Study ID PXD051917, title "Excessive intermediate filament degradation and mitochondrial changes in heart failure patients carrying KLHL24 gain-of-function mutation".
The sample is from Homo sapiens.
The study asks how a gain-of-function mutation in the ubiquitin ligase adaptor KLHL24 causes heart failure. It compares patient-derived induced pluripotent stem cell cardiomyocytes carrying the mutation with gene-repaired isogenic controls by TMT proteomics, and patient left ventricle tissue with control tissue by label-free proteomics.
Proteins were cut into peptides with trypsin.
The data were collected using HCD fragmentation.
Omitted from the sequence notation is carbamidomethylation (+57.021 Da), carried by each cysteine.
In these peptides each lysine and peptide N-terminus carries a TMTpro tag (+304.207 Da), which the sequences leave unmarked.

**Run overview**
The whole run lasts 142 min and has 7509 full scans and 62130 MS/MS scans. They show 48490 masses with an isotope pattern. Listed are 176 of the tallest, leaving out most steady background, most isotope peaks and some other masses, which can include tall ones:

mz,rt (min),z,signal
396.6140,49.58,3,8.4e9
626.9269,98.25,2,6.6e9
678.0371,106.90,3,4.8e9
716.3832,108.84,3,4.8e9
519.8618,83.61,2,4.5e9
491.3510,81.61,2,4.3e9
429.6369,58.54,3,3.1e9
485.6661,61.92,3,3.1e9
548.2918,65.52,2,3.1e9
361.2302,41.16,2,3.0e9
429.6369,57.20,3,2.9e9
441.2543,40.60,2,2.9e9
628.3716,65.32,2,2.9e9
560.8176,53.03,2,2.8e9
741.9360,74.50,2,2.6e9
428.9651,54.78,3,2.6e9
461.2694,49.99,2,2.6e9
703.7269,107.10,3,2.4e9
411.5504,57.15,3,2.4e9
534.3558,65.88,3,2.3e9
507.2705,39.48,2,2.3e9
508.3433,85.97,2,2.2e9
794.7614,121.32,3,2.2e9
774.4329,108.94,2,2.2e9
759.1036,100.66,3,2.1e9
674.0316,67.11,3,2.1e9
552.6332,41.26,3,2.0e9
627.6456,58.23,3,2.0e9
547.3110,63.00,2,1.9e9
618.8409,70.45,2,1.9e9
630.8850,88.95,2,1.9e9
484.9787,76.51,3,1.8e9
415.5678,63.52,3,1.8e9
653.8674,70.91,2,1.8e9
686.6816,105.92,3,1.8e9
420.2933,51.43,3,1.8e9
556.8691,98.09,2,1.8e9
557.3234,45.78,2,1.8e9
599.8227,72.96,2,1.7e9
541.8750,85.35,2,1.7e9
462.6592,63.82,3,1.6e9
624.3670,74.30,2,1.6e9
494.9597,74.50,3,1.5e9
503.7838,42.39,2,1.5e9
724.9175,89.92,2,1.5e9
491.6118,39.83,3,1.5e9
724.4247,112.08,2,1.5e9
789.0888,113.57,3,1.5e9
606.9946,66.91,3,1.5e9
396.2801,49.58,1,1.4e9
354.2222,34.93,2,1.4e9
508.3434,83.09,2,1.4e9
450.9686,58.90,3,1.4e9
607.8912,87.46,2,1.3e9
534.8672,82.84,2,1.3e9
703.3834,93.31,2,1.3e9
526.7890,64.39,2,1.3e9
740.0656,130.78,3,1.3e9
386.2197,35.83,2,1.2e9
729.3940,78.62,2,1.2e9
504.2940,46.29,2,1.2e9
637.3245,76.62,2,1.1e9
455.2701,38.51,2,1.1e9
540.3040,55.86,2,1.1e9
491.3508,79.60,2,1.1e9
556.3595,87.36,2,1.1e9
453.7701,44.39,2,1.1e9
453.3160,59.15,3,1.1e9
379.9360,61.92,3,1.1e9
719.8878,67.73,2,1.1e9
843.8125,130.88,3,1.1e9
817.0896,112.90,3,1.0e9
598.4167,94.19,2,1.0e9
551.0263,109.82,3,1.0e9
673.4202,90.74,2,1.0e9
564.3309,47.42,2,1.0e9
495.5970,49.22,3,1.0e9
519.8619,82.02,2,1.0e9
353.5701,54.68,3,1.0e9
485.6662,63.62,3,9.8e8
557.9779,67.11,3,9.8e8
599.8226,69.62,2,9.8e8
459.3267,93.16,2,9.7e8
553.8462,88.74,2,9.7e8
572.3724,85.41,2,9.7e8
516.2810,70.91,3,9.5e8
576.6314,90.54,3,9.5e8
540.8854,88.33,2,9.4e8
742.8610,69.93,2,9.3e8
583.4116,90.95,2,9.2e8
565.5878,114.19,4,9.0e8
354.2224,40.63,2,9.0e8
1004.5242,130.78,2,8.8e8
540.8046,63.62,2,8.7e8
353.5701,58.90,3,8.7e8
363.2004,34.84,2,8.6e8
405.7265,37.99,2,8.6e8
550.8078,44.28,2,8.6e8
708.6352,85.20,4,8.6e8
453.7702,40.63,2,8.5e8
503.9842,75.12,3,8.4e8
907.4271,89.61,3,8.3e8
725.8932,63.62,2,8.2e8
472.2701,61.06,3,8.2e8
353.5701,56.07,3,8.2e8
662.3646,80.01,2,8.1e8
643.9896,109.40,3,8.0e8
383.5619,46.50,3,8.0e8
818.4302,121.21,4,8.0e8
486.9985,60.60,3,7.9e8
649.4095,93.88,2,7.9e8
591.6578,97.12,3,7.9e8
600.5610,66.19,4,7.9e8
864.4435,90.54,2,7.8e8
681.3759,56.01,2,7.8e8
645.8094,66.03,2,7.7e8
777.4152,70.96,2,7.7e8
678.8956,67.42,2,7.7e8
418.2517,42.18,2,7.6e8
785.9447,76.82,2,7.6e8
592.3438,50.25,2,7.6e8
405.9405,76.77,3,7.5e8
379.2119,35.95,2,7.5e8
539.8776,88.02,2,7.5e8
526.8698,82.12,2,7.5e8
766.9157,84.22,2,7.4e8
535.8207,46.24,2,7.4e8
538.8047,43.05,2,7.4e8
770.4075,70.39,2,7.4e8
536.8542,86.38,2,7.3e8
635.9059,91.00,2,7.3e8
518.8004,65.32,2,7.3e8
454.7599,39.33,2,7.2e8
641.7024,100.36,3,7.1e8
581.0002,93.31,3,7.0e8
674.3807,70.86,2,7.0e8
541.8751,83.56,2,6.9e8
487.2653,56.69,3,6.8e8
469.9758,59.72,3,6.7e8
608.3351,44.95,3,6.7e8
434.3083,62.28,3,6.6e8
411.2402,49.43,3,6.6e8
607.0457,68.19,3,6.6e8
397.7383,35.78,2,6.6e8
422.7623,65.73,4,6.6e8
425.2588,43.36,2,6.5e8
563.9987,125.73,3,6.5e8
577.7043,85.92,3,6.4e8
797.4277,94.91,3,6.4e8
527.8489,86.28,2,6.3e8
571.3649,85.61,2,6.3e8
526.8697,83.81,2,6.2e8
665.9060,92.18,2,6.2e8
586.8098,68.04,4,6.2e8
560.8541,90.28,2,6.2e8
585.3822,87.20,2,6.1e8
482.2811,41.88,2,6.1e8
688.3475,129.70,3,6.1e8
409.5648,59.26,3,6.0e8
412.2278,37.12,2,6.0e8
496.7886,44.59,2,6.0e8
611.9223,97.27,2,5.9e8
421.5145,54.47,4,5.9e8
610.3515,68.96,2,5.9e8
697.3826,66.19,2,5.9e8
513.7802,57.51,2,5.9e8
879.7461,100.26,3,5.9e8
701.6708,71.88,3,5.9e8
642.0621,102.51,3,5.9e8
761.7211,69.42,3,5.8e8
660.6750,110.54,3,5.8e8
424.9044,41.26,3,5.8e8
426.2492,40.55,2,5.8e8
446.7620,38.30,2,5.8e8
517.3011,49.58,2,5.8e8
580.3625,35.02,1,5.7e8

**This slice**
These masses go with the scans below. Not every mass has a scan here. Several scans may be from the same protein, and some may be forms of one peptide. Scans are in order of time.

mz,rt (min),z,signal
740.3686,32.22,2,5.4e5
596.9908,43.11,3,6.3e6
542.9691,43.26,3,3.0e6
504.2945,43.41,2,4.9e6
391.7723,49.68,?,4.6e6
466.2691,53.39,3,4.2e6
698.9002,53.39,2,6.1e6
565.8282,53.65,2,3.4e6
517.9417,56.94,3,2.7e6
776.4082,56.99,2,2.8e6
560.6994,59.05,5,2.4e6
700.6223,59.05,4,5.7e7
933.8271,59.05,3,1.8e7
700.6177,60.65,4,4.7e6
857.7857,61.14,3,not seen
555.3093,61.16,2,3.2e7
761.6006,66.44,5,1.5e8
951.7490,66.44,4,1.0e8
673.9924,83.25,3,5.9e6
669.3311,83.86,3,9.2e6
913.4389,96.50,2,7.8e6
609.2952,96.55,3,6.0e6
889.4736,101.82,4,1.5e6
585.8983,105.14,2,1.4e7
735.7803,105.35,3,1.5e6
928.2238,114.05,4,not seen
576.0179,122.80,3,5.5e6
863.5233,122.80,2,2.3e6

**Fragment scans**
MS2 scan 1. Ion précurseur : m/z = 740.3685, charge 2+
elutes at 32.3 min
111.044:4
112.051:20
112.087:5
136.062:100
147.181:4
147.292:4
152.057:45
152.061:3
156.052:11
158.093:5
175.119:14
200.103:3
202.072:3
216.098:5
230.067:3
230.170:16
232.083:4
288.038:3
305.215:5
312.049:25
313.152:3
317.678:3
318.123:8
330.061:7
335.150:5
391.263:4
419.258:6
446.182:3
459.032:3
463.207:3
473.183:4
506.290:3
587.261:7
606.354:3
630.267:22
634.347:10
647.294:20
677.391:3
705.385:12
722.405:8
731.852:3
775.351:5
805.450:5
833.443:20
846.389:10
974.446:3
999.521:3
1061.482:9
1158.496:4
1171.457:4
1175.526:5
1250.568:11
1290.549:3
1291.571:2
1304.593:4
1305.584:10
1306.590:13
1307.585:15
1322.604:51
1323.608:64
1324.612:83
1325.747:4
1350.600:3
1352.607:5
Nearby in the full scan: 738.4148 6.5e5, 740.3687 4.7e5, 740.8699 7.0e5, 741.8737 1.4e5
Match: NSQAQPSQCR
Assignment confidence: firm
Other possibilities: nothing close
Protein: Methionyl-tRNA formyltransferase, mitochondrial (MTFMT, Q96DP5)
Labelled peaks: [(112.087, "immonium R-NH3"), (158.093, "y1-NH3"), (175.119, "y1"), (305.215, "whole tag"), (313.152, "internal QPS"), (318.123, "y2-NH3"), (335.150, "y2"), (391.263, "a1"), (419.258, "b1"), (446.182, "y3-NH3"), (463.207, "y3"), (473.183, "internal PSQC"), (506.290, "b2"), (606.354, "a3"), (630.267, "y5-NH3"), (634.347, "b3"), (647.294, "y5"), (677.391, "a4"), (705.385, "b4"), (731.852, "p-NH3++"), (775.351, "y6"), (805.450, "a5"), (833.443, "b5"), (846.389, "y7"), (974.446, "y8"), (999.521, "b7-H2O"), (1061.482, "y9")]

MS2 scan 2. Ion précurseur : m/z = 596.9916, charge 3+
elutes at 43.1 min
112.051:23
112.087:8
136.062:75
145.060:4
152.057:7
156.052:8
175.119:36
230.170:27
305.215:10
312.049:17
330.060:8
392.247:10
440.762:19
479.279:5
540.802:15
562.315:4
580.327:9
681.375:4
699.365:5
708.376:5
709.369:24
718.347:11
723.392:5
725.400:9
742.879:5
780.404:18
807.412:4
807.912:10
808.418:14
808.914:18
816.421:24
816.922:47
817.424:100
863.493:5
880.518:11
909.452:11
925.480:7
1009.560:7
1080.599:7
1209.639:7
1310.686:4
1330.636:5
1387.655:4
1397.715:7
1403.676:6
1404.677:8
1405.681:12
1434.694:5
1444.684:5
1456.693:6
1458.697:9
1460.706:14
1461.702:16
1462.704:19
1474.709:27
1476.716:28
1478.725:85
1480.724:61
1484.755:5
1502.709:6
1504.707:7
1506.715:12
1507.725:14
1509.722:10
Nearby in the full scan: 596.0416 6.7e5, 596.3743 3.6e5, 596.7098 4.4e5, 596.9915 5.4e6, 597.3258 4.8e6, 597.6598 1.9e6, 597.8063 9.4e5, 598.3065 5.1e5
Match: SSTEAEGSKER
Assignment confidence: firm
Other possibilities: nothing close
Protein: Alsin (ALS2, Q96Q42)
Labelled peaks: [(112.087, "immonium R-NH3"), (175.119, "y1"), (305.215, "whole tag"), (392.247, "b1"), (440.762, "y5++"), (479.279, "b2"), (540.802, "y7++"), (562.315, "b3-H2O"), (580.327, "b3"), (681.375, "a4"), (699.365, "y10++"), (709.369, "b4"), (780.404, "b5"), (863.493, "y5-NH3"), (880.518, "y5"), (909.452, "b6"), (1009.560, "y6"), (1080.599, "y7"), (1209.639, "y8"), (1310.686, "y9"), (1397.715, "y10")]

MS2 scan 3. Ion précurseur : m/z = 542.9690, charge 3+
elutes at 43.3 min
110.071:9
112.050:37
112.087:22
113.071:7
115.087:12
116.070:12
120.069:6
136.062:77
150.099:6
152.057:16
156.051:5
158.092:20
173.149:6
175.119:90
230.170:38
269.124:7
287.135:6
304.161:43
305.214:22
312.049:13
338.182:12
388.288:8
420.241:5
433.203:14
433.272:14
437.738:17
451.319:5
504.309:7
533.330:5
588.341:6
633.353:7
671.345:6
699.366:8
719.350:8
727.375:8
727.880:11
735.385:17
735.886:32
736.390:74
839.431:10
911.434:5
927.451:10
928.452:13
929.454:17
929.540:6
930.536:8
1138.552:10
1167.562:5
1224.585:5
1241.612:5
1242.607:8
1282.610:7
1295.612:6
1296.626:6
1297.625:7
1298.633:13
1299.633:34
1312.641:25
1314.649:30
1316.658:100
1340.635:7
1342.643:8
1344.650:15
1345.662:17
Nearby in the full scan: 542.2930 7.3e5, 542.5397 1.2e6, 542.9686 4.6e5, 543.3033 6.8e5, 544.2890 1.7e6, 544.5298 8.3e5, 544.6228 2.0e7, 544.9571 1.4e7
Match: QAEKEEER
Assignment confidence: firm
Other possibilities: nothing close
Protein: Polyribonucleotide 5'-hydroxyl-kinase Clp1 (CLP1, Q92989)
Labelled peaks: [(112.087, "immonium R-NH3"), (158.092, "y1-NH3"), (175.119, "y1"), (287.135, "y2-NH3"), (304.161, "y2"), (305.214, "whole tag"), (433.203, "y3"), (433.272, "b1"), (504.309, "b2"), (533.330, "b4++"), (633.353, "b3")]

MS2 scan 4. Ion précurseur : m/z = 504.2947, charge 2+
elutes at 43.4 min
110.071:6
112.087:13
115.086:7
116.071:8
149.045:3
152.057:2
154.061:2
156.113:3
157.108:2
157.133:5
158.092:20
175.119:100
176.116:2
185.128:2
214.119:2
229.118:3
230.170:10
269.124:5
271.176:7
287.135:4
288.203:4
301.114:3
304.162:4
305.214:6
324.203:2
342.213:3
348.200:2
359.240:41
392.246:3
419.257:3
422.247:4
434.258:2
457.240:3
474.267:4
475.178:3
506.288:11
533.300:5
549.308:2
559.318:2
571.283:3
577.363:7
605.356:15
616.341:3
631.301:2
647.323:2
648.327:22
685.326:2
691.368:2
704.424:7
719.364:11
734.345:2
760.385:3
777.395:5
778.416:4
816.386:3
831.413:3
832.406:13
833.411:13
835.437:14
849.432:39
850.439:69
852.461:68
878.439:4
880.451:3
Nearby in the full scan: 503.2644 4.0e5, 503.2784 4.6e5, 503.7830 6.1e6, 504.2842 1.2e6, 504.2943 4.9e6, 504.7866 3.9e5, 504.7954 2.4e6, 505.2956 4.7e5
Match: SGGVVER
Assignment confidence: firm
Other possibilities: nothing close
Protein: Polyribonucleotide 5'-hydroxyl-kinase Clp1 (CLP1, Q92989)
Labelled peaks: [(112.087, "immonium R-NH3"), (157.108, "y1-H2O"), (158.092, "y1-NH3"), (175.119, "y1"), (214.119, "internal GGV"), (287.135, "y2-NH3"), (304.162, "y2"), (305.214, "whole tag"), (392.246, "b1"), (506.288, "b3"), (559.318, "y5"), (577.363, "a4"), (605.356, "b4"), (616.341, "y6"), (704.424, "b5")]

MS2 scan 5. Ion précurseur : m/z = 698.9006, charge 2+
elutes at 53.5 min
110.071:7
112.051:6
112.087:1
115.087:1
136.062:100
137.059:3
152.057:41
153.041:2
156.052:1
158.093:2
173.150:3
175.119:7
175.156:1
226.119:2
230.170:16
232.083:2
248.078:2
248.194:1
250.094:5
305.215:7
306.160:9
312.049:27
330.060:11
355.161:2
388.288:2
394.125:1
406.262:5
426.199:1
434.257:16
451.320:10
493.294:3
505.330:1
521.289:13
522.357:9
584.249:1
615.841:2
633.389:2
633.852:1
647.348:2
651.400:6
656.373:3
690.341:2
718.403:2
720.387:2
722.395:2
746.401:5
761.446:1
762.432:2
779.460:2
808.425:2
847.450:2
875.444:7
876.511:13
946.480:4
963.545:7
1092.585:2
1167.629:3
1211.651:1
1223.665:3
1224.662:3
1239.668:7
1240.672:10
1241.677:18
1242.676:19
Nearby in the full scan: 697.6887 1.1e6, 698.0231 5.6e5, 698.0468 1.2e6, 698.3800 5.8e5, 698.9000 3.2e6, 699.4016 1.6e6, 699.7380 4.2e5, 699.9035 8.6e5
Match: ESPQEAK
Assignment confidence: firm
Other possibilities: nothing close
Protein: Myopalladin (MYPN, Q86TC9)
Labelled peaks: [(305.215, "whole tag"), (355.161, "internal PQE"), (406.262, "a1"), (426.199, "internal PQEA"), (434.257, "b1"), (451.320, "y1"), (493.294, "a2"), (505.330, "y2-NH3"), (521.289, "b2"), (522.357, "y2"), (633.389, "y3-H2O"), (651.400, "y3"), (718.403, "a4"), (746.401, "b4"), (761.446, "y4-H2O"), (762.432, "y4-NH3"), (779.460, "y4"), (847.450, "a5"), (875.444, "b5"), (876.511, "y5"), (946.480, "b6"), (963.545, "y6")]

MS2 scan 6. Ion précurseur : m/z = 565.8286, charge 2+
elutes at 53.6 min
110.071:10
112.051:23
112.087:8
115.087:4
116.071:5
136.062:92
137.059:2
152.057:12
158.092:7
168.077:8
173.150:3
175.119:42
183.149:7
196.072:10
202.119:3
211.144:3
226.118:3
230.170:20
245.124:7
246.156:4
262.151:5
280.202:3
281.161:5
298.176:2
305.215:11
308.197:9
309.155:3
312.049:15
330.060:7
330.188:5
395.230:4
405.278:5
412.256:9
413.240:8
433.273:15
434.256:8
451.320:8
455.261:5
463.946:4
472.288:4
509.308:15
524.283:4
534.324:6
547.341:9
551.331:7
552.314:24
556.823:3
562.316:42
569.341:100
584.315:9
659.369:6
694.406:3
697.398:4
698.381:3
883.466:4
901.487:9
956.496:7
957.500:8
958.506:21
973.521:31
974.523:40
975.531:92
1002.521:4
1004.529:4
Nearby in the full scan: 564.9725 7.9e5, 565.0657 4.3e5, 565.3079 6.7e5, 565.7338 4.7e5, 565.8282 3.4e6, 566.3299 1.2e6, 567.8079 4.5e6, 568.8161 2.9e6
Match: QEPPISR
Assignment confidence: firm
Other possibilities: nothing close
Protein: Alsin (ALS2, Q96Q42)
Labelled peaks: [(112.087, "immonium R-NH3"), (158.092, "y1-NH3"), (175.119, "y1"), (245.124, "y2-NH3"), (262.151, "y2"), (298.176, "internal PIS"), (305.215, "whole tag"), (308.197, "internal PPI"), (395.230, "internal PPIS"), (405.278, "a1"), (433.273, "b1"), (455.261, "y4-NH3"), (472.288, "y4"), (534.324, "a2"), (551.331, "y5-H2O"), (552.314, "y5-NH3"), (556.823, "p-H2O++"), (562.316, "b2"), (569.341, "y5"), (659.369, "b3"), (698.381, "y6")]

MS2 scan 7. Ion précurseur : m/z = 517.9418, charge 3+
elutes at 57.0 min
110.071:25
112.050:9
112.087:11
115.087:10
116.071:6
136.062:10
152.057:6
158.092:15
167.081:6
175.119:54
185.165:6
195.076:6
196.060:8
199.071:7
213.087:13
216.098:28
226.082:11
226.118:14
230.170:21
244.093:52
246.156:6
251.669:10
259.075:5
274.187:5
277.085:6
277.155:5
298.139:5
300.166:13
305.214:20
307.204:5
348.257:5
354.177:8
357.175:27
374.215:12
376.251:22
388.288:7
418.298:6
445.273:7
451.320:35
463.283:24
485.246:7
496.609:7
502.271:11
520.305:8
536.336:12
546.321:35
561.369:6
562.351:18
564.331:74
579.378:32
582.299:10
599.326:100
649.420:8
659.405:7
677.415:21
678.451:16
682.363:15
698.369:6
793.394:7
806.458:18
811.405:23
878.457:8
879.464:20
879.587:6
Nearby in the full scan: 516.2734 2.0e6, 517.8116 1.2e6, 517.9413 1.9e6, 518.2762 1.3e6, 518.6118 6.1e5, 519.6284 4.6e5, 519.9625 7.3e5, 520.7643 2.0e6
Match: ASTIEM(ox)PQQAR
Assignment confidence: firm
Other possibilities: nothing close
Protein: Phospholamban (PLN, P26678)
Labelled peaks: [(112.087, "immonium R-NH3"), (158.092, "y1-NH3"), (175.119, "y1"), (226.118, "internal PQ"), (246.156, "y2"), (259.075, "internal EM(ox)-H2O"), (277.085, "internal EM(ox)"), (300.166, "y5++"), (305.214, "whole tag"), (348.257, "a1"), (354.177, "internal PQQ"), (374.215, "y3"), (376.251, "b1"), (445.273, "b2-H2O"), (463.283, "b2"), (485.246, "y4-NH3"), (496.609, "p-CH4SO+++"), (502.271, "y4"), (536.336, "a3"), (546.321, "b3-H2O"), (564.331, "b3"), (582.299, "y5-NH3"), (599.326, "y5"), (649.420, "a4"), (659.405, "b4-H2O"), (677.415, "b4"), (682.363, "y6-CH4SO"), (806.458, "b5"), (811.405, "y7-CH4SO")]

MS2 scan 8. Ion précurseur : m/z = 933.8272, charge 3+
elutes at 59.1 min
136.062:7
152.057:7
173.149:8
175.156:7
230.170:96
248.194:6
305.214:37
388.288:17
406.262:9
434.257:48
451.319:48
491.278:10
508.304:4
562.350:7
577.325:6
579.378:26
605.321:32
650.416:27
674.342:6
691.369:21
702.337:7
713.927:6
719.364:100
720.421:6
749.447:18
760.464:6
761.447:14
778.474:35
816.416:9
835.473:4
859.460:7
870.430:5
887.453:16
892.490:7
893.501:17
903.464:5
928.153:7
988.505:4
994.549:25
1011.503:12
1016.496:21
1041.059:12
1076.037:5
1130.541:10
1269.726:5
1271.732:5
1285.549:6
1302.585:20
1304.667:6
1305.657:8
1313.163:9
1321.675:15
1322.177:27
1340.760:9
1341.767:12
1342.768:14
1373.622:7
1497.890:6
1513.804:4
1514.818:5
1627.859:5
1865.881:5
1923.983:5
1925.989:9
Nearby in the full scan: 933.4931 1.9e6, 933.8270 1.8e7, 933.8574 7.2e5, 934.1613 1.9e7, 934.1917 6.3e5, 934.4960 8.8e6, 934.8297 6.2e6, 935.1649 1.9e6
Match: EGNNPAENGDAKTDQAQK
Assignment confidence: firm
Other possibilities: nothing close
Protein: Non-histone chromosomal protein HMG-17 (HMGN2, P05204)
Labelled peaks: [(305.214, "whole tag"), (406.262, "a1"), (434.257, "b1"), (451.319, "y1"), (491.278, "b2"), (562.350, "y2-NH3"), (577.325, "a3"), (579.378, "y2"), (605.321, "b3"), (650.416, "y3"), (691.369, "a4"), (702.337, "b4-NH3"), (713.927, "y7++"), (719.364, "b4"), (720.421, "internal DAKT"), (749.447, "y8++"), (760.464, "y4-H2O"), (761.447, "y4-NH3"), (778.474, "y4"), (816.416, "b5"), (835.473, "y10++"), (859.460, "a6"), (870.430, "b6-NH3"), (887.453, "b6"), (892.490, "y11++"), (893.501, "y5"), (903.464, "b12++"), (928.153, "p-NH3+++"), (988.505, "a7"), (994.549, "y6"), (1011.503, "b14++"), (1016.496, "b7"), (1041.059, "y14++"), (1130.541, "b8"), (1285.549, "b10-NH3"), (1302.585, "b10"), (1373.622, "b11"), (1497.890, "y8")]

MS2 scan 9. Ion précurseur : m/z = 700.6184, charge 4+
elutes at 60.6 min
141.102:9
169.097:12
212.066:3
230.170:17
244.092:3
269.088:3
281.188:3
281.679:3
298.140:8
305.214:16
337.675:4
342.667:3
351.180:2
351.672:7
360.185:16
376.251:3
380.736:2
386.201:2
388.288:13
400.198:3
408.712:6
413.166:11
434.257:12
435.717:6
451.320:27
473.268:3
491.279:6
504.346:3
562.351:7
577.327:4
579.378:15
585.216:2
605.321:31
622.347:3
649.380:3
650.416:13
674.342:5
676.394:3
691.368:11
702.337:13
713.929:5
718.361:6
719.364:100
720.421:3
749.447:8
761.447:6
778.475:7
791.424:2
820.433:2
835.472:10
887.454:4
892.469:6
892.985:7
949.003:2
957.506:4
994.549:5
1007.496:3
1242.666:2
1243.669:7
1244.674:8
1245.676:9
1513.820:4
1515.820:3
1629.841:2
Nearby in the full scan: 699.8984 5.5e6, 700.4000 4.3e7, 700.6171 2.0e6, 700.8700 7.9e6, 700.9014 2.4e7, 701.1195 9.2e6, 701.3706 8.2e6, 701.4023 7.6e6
The same neutral mass as scan 8, in a different charge state, but 2 min later. Shared peaks include that scan's y1, y2, y3, y4, y6, y7++, y8++ and y10++.
Match: EGNNPAENGDAKTDQAQK
Assignment confidence: good
Other possibilities: nothing close
Protein: Non-histone chromosomal protein HMG-17 (HMGN2, P05204)
Labelled peaks: [(141.102, "internal PA-CO"), (169.097, "internal PA"), (244.092, "internal EN"), (281.679, "y2-NH3++"), (298.140, "internal PAE"), (305.214, "whole tag"), (434.257, "b1"), (451.320, "y1"), (473.268, "b2-H2O"), (491.279, "b2"), (504.346, "internal AK"), (562.351, "y2-NH3"), (577.327, "a3"), (579.378, "y2"), (605.321, "b3"), (649.380, "internal KTD"), (650.416, "y3"), (676.394, "internal GDAK"), (691.368, "a4"), (702.337, "b4-NH3"), (713.929, "y7++"), (719.364, "b4"), (720.421, "internal DAKT"), (749.447, "y8++"), (761.447, "y4-NH3"), (778.475, "y4"), (835.472, "y10++"), (887.454, "b6"), (994.549, "y6")]

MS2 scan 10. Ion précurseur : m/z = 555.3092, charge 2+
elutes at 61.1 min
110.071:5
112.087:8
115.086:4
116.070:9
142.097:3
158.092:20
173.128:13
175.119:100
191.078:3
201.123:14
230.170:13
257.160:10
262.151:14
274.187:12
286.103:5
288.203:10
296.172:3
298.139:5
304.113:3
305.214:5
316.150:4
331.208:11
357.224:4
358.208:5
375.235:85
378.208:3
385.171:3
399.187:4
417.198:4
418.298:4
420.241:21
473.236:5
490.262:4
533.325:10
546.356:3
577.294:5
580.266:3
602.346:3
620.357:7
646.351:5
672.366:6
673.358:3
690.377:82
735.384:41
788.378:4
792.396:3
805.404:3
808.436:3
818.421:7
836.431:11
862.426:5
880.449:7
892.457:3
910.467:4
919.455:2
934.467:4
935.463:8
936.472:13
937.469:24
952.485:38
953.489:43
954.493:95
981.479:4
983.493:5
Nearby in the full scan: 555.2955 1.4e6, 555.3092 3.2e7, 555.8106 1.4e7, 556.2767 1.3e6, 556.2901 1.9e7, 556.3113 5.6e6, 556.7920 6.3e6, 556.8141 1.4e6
Match: DLSDTVR
Assignment confidence: firm
Other possibilities: nothing close
Protein: N-alpha-acetyltransferase 15, NatA auxiliary subunit (NAA15, Q9BXJ9) (or a close relative)
Labelled peaks: [(112.087, "immonium R-NH3"), (158.092, "y1-NH3"), (173.128, "internal LS-CO"), (175.119, "y1"), (201.123, "internal LS"), (257.160, "y2-NH3"), (274.187, "y2"), (286.103, "internal SDT-H2O"), (298.139, "internal LSD-H2O"), (304.113, "internal SDT"), (305.214, "whole tag"), (316.150, "internal LSD"), (357.224, "y3-H2O"), (358.208, "y3-NH3"), (375.235, "y3"), (417.198, "internal LSDT"), (420.241, "b1"), (473.236, "y4-NH3"), (490.262, "y4"), (533.325, "b2"), (577.294, "y5"), (602.346, "b3-H2O"), (620.357, "b3"), (672.366, "y6-H2O"), (690.377, "y6"), (735.384, "b4"), (808.436, "a5"), (818.421, "b5-H2O"), (836.431, "b5")]

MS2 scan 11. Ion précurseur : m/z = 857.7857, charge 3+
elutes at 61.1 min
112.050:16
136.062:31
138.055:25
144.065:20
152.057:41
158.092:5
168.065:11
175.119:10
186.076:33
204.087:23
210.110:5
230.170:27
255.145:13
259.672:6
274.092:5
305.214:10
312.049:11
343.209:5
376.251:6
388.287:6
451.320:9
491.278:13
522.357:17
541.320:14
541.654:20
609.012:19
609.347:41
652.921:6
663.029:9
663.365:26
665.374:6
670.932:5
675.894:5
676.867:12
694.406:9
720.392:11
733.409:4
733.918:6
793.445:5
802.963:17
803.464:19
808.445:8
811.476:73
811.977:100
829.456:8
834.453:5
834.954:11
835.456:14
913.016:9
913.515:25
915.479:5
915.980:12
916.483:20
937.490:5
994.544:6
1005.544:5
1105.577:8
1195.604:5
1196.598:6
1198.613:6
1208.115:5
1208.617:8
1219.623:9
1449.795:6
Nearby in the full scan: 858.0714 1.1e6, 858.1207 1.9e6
Match: ADAGKEGN(deam)NPAENGDAK
Assignment confidence: good
Other possibilities: nothing close
Protein: Non-histone chromosomal protein HMG-17 (HMGN2, P05204)
Labelled peaks: [(305.214, "whole tag"), (376.251, "b1"), (451.320, "y1"), (491.278, "b2"), (522.357, "y2"), (676.867, "b8++"), (694.406, "y4"), (808.445, "y5"), (937.490, "y6"), (1105.577, "y8"), (1219.623, "y9")]

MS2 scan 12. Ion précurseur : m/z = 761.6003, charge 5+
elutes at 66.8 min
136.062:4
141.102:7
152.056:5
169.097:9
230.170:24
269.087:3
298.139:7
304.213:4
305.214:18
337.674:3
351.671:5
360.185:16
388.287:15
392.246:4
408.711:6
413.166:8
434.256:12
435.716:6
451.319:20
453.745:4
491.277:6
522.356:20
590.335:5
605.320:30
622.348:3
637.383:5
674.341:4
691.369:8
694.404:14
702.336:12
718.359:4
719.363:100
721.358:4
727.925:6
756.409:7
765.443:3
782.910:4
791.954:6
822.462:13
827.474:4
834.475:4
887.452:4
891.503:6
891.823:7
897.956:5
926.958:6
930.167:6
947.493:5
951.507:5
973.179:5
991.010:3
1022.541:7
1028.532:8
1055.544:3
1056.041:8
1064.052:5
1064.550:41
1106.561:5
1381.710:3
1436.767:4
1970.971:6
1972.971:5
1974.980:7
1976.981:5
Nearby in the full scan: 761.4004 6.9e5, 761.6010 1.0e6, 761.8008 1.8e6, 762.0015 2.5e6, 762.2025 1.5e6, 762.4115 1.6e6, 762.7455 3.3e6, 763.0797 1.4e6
Against scan 8, this peptide measures about 1004.51 Da heavier. Recurring here: that scan's b1, b2, b3, b4, b6 and y1.
Match: EGNNPAEN(deam)GDAKTDQAQKAEGAGDAK
Assignment confidence: good
Other possibilities: nothing close
Protein: Non-histone chromosomal protein HMG-17 (HMGN2, P05204)
Labelled peaks: [(141.102, "internal PA-CO"), (169.097, "internal PA"), (298.139, "internal PAE"), (305.214, "whole tag"), (413.166, "internal PAEN(deam)"), (434.256, "b1"), (451.319, "y1"), (491.277, "b2"), (522.356, "y2"), (605.320, "b3"), (637.383, "y3"), (691.369, "a4"), (694.404, "y4"), (702.336, "b4-NH3"), (719.363, "b4"), (727.925, "y9++"), (765.443, "y5"), (791.954, "y10++"), (822.462, "y6"), (827.474, "y11++"), (834.475, "y16+++"), (887.452, "b6"), (891.503, "y12++"), (891.823, "y18+++"), (930.167, "y19+++"), (951.507, "y7"), (973.179, "y20+++"), (1022.541, "y8")]

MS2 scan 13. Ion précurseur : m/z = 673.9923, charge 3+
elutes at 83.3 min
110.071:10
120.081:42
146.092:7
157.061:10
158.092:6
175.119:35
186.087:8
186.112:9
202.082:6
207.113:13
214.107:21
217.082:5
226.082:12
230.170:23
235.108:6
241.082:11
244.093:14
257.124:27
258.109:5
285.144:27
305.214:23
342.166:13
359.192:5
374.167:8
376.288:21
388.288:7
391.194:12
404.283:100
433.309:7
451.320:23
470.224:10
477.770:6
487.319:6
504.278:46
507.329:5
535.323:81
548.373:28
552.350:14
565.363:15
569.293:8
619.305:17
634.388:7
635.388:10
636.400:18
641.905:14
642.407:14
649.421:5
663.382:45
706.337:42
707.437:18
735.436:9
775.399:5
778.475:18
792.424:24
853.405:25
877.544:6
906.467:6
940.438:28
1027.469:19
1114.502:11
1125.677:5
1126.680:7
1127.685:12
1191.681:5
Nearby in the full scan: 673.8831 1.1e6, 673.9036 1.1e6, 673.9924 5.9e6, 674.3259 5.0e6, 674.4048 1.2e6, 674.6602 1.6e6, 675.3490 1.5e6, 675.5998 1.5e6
Match: VMQENSSSFSDLSER
Assignment confidence: firm
Other possibilities: nothing close
Protein: Myopalladin (MYPN, Q86TC9)
Labelled peaks: [(120.081, "immonium F"), (158.092, "y1-NH3"), (175.119, "y1"), (202.082, "internal NS"), (207.113, "internal SF-CO"), (217.082, "internal SE"), (226.082, "internal EN-H2O"), (235.108, "internal SF"), (244.093, "internal EN"), (258.109, "internal QE"), (305.214, "whole tag"), (374.167, "y3-NH3"), (376.288, "a1"), (391.194, "y3"), (404.283, "b1"), (504.278, "y4"), (507.329, "a2"), (535.323, "b2"), (619.305, "y5"), (635.388, "a3"), (663.382, "b3"), (706.337, "y6"), (775.399, "b4-NH3"), (792.424, "b4"), (853.405, "y7"), (906.467, "b5"), (940.438, "y8"), (1027.469, "y9"), (1114.502, "y10")]

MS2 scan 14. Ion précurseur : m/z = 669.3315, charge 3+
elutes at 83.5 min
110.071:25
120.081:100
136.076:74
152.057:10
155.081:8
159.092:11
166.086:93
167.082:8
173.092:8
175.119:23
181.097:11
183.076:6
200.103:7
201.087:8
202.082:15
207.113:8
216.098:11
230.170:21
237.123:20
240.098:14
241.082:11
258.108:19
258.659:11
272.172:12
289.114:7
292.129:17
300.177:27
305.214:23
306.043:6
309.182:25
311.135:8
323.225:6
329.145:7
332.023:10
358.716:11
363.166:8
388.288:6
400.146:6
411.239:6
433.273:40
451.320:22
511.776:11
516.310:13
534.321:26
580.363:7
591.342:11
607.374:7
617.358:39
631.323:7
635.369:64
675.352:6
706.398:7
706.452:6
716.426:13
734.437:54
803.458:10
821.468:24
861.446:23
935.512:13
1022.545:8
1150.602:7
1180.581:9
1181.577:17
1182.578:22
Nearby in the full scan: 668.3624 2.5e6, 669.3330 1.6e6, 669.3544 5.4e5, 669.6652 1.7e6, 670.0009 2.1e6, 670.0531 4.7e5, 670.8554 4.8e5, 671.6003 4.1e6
Match: QTTVSNSQQAYQEAF
Assignment confidence: firm
Other possibilities: nothing close
Protein: 14-3-3 protein beta/alpha (YWHAB, P31946)
Labelled peaks: [(120.081, "immonium F"), (136.076, "immonium Y"), (166.086, "y1"), (173.092, "internal EA-CO"), (183.076, "internal EA-H2O"), (200.103, "internal QA"), (201.087, "internal EA"), (202.082, "internal SN"), (216.098, "internal SQ"), (237.123, "y2"), (240.098, "internal QE-H2O"), (258.108, "internal QE"), (289.114, "internal SNS"), (292.129, "internal YQ"), (305.214, "whole tag"), (311.135, "internal QEA-H2O"), (329.145, "internal QEA"), (363.166, "internal QAY"), (433.273, "b1"), (516.310, "b2-H2O"), (534.321, "b2"), (607.374, "a3"), (617.358, "b3-H2O"), (635.369, "b3"), (716.426, "b4-H2O"), (734.437, "b4"), (803.458, "b5-H2O"), (821.468, "b5"), (935.512, "b6"), (1022.545, "b7"), (1150.602, "b8")]

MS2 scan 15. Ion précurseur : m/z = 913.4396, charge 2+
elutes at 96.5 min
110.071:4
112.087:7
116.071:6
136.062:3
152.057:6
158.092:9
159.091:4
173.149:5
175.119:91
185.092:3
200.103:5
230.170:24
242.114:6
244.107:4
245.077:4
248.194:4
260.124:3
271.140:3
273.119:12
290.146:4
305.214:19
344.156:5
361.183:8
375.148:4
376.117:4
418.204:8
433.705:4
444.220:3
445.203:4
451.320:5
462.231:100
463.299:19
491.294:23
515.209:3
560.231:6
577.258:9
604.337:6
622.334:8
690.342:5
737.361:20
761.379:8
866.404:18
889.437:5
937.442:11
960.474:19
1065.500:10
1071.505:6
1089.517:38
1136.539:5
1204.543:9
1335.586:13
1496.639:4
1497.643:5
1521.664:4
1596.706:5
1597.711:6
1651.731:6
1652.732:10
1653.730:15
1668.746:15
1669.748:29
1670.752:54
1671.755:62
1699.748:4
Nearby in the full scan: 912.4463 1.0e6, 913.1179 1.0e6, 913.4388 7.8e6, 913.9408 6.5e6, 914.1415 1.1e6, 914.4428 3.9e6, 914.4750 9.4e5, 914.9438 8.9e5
Match: WMDEAQALDTADR
Assignment confidence: firm
Other possibilities: nothing close
Protein: N-alpha-acetyltransferase 15, NatA auxiliary subunit (NAA15, Q9BXJ9)
Labelled peaks: [(112.087, "immonium R-NH3"), (158.092, "y1-NH3"), (159.091, "immonium W"), (175.119, "y1"), (200.103, "internal AQ"), (245.077, "internal DE"), (271.140, "internal AQA"), (273.119, "y2-NH3"), (290.146, "y2"), (305.214, "whole tag"), (344.156, "y3-NH3"), (361.183, "y3"), (376.117, "internal MDE"), (444.220, "y4-H2O"), (445.203, "y4-NH3"), (462.231, "y4"), (463.299, "a1"), (491.294, "b1"), (560.231, "y5-NH3"), (577.258, "y5"), (622.334, "b2"), (690.342, "y6"), (737.361, "b3"), (761.379, "y7"), (866.404, "b4"), (889.437, "y8"), (937.442, "b5"), (960.474, "y9"), (1065.500, "b6"), (1071.505, "y10-H2O"), (1089.517, "y10"), (1136.539, "b7"), (1204.543, "y11"), (1335.586, "y12")]

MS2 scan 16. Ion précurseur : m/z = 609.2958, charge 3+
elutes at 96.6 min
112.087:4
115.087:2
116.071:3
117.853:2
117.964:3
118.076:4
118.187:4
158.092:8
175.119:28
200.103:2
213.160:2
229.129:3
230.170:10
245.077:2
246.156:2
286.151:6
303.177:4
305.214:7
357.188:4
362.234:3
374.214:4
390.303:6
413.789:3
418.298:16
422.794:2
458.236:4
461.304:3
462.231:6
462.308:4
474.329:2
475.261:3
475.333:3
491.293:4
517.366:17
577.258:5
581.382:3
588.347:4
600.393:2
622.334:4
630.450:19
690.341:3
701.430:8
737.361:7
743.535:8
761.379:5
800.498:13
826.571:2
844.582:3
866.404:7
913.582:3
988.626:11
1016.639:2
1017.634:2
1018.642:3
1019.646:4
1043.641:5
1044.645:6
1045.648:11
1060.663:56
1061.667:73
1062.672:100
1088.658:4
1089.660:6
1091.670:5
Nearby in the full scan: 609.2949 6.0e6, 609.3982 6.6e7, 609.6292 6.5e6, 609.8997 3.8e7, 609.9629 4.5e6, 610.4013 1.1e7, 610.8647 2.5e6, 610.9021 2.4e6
Same neutral mass as scan 15, in a different charge state and at about the same time. Recurring here: scan 15's b2, b3, b4, y1, y4, y5, y6 and y7.
Match: WMDEAQALDTADR
Assignment confidence: good
Other possibilities: nothing close
Protein: N-alpha-acetyltransferase 15, NatA auxiliary subunit (NAA15, Q9BXJ9)
Labelled peaks: [(112.087, "immonium R-NH3"), (158.092, "y1-NH3"), (175.119, "y1"), (305.214, "whole tag"), (462.231, "y4"), (491.293, "b1"), (577.258, "y5"), (622.334, "b2"), (690.341, "y6"), (737.361, "b3"), (761.379, "y7"), (866.404, "b4")]
Apparently also in the isolation window: LVIITAGAR, charge 2, m/z 609.40; its peaks: y2 246.156, y3 303.177, y4 374.214, y5 475.261, b2 517.366, y6 588.347, b3 630.450, y7 701.430, b4 743.535, y8 800.498, b5 844.582

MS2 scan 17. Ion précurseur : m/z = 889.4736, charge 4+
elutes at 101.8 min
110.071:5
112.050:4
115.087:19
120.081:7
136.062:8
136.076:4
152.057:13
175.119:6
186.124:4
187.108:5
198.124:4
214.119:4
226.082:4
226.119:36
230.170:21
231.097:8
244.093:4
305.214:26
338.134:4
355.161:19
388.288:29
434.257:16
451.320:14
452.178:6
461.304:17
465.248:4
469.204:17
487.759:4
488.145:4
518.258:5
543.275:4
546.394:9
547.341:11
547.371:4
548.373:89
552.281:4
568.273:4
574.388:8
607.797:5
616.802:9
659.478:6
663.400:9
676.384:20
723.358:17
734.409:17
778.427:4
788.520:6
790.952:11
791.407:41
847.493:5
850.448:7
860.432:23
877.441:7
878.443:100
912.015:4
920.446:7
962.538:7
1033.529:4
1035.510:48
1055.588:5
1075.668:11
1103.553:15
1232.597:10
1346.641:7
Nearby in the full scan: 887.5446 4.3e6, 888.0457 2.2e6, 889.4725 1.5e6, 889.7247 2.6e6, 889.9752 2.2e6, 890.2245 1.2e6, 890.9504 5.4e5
Match: ELEDSPQENVSVTEIIKPCDDPK
Assignment confidence: firm
Other possibilities: nothing close
Protein: DnaJ homolog subfamily C member 21 (DNAJC21, Q5F1R6)
Labelled peaks: [(186.124, "internal NV-CO"), (187.108, "internal VS"), (198.124, "internal PQ-CO"), (214.119, "internal NV"), (226.082, "internal EN-H2O"), (226.119, "internal PQ"), (231.097, "internal TE"), (244.093, "internal EN"), (305.214, "whole tag"), (355.161, "internal PQE"), (434.257, "b1"), (451.320, "y1"), (469.204, "internal PQEN"), (488.145, "internal PCDD"), (518.258, "y6++"), (546.394, "internal IK"), (547.341, "b2"), (548.373, "y2"), (568.273, "internal PQENV"), (659.478, "internal IIK"), (663.400, "y3"), (676.384, "b3"), (734.409, "y7++"), (778.427, "y4"), (788.520, "internal EIIK"), (790.952, "y8++"), (791.407, "b4"), (847.493, "y9++"), (850.448, "a5"), (860.432, "b5-H2O"), (878.443, "b5"), (912.015, "y10++"), (920.446, "y5-H2O"), (962.538, "y11++"), (1035.510, "y6"), (1055.588, "y13++"), (1103.553, "b7"), (1232.597, "b8"), (1346.641, "b9")]

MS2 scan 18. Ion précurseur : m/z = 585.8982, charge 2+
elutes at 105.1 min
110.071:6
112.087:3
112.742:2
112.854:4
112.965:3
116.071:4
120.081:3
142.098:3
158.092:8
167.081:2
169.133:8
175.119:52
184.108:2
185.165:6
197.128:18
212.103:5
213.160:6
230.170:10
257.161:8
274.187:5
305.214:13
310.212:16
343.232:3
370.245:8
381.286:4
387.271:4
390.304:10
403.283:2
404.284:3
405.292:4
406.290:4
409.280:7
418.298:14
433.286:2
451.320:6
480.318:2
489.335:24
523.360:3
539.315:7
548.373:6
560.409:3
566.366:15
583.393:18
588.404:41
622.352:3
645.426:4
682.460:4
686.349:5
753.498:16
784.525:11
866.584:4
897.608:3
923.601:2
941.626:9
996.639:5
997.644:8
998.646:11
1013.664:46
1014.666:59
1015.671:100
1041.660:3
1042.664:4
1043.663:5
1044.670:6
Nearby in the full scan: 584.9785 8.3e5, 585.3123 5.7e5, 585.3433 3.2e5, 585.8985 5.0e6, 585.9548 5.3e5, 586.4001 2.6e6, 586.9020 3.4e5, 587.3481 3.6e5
Match: IAVPVLVR
Assignment confidence: firm
Other possibilities: nothing close
Protein: Homeobox protein Nkx-2.5 (NKX2-5, P52952)
Labelled peaks: [(112.087, "immonium R-NH3"), (158.092, "y1-NH3"), (175.119, "y1"), (257.161, "y2-NH3"), (274.187, "y2"), (305.214, "whole tag"), (310.212, "internal PVL"), (370.245, "y3-NH3"), (387.271, "y3"), (390.304, "a1"), (409.280, "internal VPVL"), (418.298, "b1"), (489.335, "b2"), (560.409, "a3"), (566.366, "y5-NH3"), (583.393, "y5"), (588.404, "b3"), (682.460, "y6"), (753.498, "y7"), (784.525, "b5"), (897.608, "b6")]

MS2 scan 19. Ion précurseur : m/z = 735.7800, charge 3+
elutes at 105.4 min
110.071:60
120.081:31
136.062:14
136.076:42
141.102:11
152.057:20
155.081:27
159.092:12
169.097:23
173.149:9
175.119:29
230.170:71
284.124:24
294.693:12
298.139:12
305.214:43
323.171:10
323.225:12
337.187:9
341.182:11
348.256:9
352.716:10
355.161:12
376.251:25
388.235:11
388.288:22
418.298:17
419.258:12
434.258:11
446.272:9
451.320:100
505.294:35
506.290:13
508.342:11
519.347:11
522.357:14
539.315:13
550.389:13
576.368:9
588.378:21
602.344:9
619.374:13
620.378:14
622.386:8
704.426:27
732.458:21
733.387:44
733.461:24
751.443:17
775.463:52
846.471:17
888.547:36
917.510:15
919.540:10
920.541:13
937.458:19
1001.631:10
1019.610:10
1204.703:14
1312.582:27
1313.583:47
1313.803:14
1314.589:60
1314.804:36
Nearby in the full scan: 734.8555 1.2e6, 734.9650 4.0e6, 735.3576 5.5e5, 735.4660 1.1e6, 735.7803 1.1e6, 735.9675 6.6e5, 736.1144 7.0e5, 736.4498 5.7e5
Match: LTGQALIPGSVIYHK
Assignment confidence: firm
Other possibilities: nothing close
Protein: Methionyl-tRNA formyltransferase, mitochondrial (MTFMT, Q96DP5)
Labelled peaks: [(110.071, "immonium H"), (136.076, "immonium Y"), (294.693, "y2++"), (305.214, "whole tag"), (341.182, "internal PGSV"), (418.298, "b1"), (451.320, "y1"), (519.347, "b2"), (576.368, "b3"), (588.378, "y2"), (704.426, "b4"), (751.443, "y3"), (775.463, "b5"), (888.547, "b6"), (1001.631, "b7"), (1204.703, "y8")]

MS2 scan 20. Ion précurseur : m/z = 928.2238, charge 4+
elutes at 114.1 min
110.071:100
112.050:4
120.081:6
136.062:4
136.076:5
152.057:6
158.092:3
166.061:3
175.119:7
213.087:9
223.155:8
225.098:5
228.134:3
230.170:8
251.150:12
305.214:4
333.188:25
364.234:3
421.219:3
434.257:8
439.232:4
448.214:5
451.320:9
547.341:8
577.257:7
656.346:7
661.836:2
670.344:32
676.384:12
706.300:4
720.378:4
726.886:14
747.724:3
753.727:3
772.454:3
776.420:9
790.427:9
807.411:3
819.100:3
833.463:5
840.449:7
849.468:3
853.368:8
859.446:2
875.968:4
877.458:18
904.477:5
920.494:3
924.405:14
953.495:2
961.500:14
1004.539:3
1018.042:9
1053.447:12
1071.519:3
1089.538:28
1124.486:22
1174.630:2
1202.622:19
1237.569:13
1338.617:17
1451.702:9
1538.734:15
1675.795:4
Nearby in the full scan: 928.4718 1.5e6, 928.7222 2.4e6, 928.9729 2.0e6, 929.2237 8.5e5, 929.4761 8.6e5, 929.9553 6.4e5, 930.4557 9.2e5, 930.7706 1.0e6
Match: ELENSPDIHIVQAGNLHSLTIAEAFEEDTGR
Assignment confidence: firm
Other possibilities: nothing close
Protein: Myopalladin (MYPN, Q86TC9)
Labelled peaks: [(110.071, "immonium H"), (120.081, "immonium F"), (158.092, "y1-NH3"), (175.119, "y1"), (213.087, "internal PD"), (223.155, "internal IH-CO"), (225.098, "internal HS"), (228.134, "internal VQ"), (251.150, "internal IH"), (305.214, "whole tag"), (333.188, "y3"), (364.234, "internal IHI"), (434.257, "b1"), (439.232, "internal HSLT"), (448.214, "y4"), (547.341, "b2"), (577.257, "y5"), (661.836, "b9-NH3++"), (670.344, "b9++"), (676.384, "b3"), (706.300, "y6"), (726.886, "b10++"), (753.727, "b18+++"), (776.420, "b11++"), (790.427, "b4"), (840.449, "b12++"), (849.468, "a5"), (853.368, "y7"), (859.446, "b5-H2O"), (875.968, "b13++"), (877.458, "b5"), (904.477, "b14++"), (924.405, "y8"), (961.500, "b15++"), (1018.042, "b16++"), (1053.447, "y9"), (1071.519, "b7-H2O"), (1089.538, "b7"), (1124.486, "y10"), (1174.630, "a8"), (1202.622, "b8"), (1237.569, "y11"), (1338.617, "y12"), (1451.702, "y13"), (1538.734, "y14"), (1675.795, "y15")]

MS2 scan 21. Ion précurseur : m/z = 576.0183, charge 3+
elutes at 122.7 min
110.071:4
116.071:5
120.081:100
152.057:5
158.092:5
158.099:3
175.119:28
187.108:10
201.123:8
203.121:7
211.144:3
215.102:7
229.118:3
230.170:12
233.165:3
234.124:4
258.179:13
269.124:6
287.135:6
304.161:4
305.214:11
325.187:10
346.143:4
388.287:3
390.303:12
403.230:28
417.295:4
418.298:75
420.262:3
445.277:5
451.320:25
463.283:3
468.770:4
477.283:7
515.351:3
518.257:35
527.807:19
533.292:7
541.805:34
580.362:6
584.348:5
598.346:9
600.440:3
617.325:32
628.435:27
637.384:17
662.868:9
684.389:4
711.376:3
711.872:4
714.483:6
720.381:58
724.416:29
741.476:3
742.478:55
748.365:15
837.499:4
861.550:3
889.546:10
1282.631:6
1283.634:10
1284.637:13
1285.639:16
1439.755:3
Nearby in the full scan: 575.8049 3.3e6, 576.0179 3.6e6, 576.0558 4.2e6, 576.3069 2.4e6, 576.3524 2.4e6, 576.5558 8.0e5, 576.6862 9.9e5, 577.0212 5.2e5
Match: LPLNFLSGEK
Assignment confidence: firm
Other possibilities: nothing close
Protein: N-alpha-acetyltransferase 15, NatA auxiliary subunit (NAA15, Q9BXJ9)
Labelled peaks: [(120.081, "immonium F"), (201.123, "internal LS"), (211.144, "internal PL"), (305.214, "whole tag"), (325.187, "internal PLN"), (390.303, "a1"), (418.298, "b1"), (451.320, "y1"), (515.351, "b2"), (580.362, "y2"), (600.440, "a3"), (628.435, "b3"), (637.384, "y3"), (714.483, "a4"), (724.416, "y4"), (742.478, "b4"), (837.499, "y5"), (861.550, "a5"), (889.546, "b5")]
Apparently also in the isolation window: HRLQNEIEDLMVDVER, charge 4, m/z 575.81; its peaks: y1 175.119, y2 304.161, y3 403.230, y4 518.257, y5 617.325, y6 748.365, b9 1439.755

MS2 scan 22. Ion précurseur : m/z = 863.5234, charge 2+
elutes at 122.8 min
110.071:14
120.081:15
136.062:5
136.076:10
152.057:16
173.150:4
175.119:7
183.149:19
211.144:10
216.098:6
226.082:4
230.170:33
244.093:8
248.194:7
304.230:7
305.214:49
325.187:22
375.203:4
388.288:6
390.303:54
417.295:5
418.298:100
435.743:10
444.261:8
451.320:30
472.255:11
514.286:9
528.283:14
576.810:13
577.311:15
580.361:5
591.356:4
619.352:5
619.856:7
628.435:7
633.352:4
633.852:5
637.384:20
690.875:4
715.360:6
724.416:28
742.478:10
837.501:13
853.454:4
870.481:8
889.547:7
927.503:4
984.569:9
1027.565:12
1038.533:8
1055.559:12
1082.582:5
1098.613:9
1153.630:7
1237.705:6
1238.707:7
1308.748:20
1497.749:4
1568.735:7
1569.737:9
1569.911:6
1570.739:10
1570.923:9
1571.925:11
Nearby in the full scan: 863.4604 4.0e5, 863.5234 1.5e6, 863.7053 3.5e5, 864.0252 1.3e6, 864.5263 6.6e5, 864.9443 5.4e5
The same neutral mass as scan 21, in a different charge state and at about the same time. Recurring here: scan 21's b3, b4, b5, y1, y2, y3, y4 and y5.
Match: LPLNFLSGEK
Assignment confidence: firm
Other possibilities: nothing close
Protein: N-alpha-acetyltransferase 15, NatA auxiliary subunit (NAA15, Q9BXJ9)
Labelled peaks: [(120.081, "immonium F"), (183.149, "internal PL-CO"), (211.144, "internal PL"), (305.214, "whole tag"), (325.187, "internal PLN"), (375.203, "internal LNF"), (390.303, "a1"), (418.298, "b1"), (451.320, "y1"), (472.255, "internal PLNF"), (580.361, "y2"), (628.435, "b3"), (637.384, "y3"), (724.416, "y4"), (742.478, "b4"), (837.501, "y5"), (889.547, "b5"), (984.569, "y6"), (1098.613, "y7"), (1308.748, "y9")]

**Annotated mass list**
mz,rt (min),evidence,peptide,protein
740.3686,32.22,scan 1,NSQAQPSQCR,MTFMT
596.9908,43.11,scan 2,SSTEAEGSKER,ALS2
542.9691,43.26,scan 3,QAEKEEER,CLP1
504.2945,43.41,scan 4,SGGVVER,CLP1
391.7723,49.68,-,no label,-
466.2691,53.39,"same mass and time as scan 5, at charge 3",ESPQEAK,MYPN
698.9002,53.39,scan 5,ESPQEAK,MYPN
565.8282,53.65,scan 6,QEPPISR,ALS2
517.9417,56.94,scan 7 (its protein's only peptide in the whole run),ASTIEM(ox)PQQAR,PLN (rests on one peptide)
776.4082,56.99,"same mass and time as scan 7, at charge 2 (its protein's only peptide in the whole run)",ASTIEM(ox)PQQAR,PLN (rests on one peptide)
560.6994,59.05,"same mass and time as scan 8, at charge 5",EGNNPAENGDAKTDQAQK,HMGN2
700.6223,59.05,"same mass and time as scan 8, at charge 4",EGNNPAENGDAKTDQAQK,HMGN2
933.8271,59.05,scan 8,EGNNPAENGDAKTDQAQK,HMGN2
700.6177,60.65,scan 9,EGNNPAENGDAKTDQAQK,HMGN2
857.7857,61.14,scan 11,ADAGKEGN(deam)NPAENGDAK,HMGN2
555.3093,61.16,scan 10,DLSDTVR,NAA15 (or a close relative)
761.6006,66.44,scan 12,EGNNPAEN(deam)GDAKTDQAQKAEGAGDAK,HMGN2
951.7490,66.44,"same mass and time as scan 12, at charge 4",EGNNPAEN(deam)GDAKTDQAQKAEGAGDAK,HMGN2
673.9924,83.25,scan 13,VMQENSSSFSDLSER,MYPN
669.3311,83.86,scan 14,QTTVSNSQQAYQEAF,YWHAB
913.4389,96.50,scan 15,WMDEAQALDTADR,NAA15
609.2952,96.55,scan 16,WMDEAQALDTADR,NAA15
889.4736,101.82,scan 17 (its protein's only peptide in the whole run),ELEDSPQENVSVTEIIKPCDDPK,DNAJC21 (rests on one peptide)
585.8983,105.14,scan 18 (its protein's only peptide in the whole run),IAVPVLVR,NKX2-5 (rests on one peptide)
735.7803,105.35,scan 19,LTGQALIPGSVIYHK,MTFMT
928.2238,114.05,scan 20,ELENSPDIHIVQAGNLHSLTIAEAFEEDTGR,MYPN
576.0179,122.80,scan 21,LPLNFLSGEK,NAA15
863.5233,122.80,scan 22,LPLNFLSGEK,NAA15

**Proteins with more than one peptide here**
- Scans 1 and 19: 2 peptides of Methionyl-tRNA formyltransferase, mitochondrial (MTFMT, Q96DP5). These scans cover residues 301-315 and 357-366 of its 389 residues.
- Scans 2 and 6: 2 peptides of Alsin (ALS2, Q96Q42). These scans cover residues 7-17 and 1026-1032 of its 1657 residues.
- Scans 3 and 4: 2 peptides of Polyribonucleotide 5'-hydroxyl-kinase Clp1 (CLP1, Q92989). These scans cover residues 106-113 and 282-288 of its 425 residues.
- Scans 5, 13 and 20: 3 peptides of Myopalladin (MYPN, Q86TC9). These scans cover residues 130-136, 191-205 and 308-338 of its 1320 residues.
- Scans 8, 9, 11 and 12: 3 peptides of Non-histone chromosomal protein HMG-17 (HMGN2, P05204). These scans cover residues 60-90 of its 90 residues.
- Scans 10, 15, 16, 21 and 22: 3 peptides of N-alpha-acetyltransferase 15, NatA auxiliary subunit (NAA15, Q9BXJ9). These scans cover residues 296-305, 430-442 and 725-731 of its 866 residues. 1 of the peptides could also come from a close relative.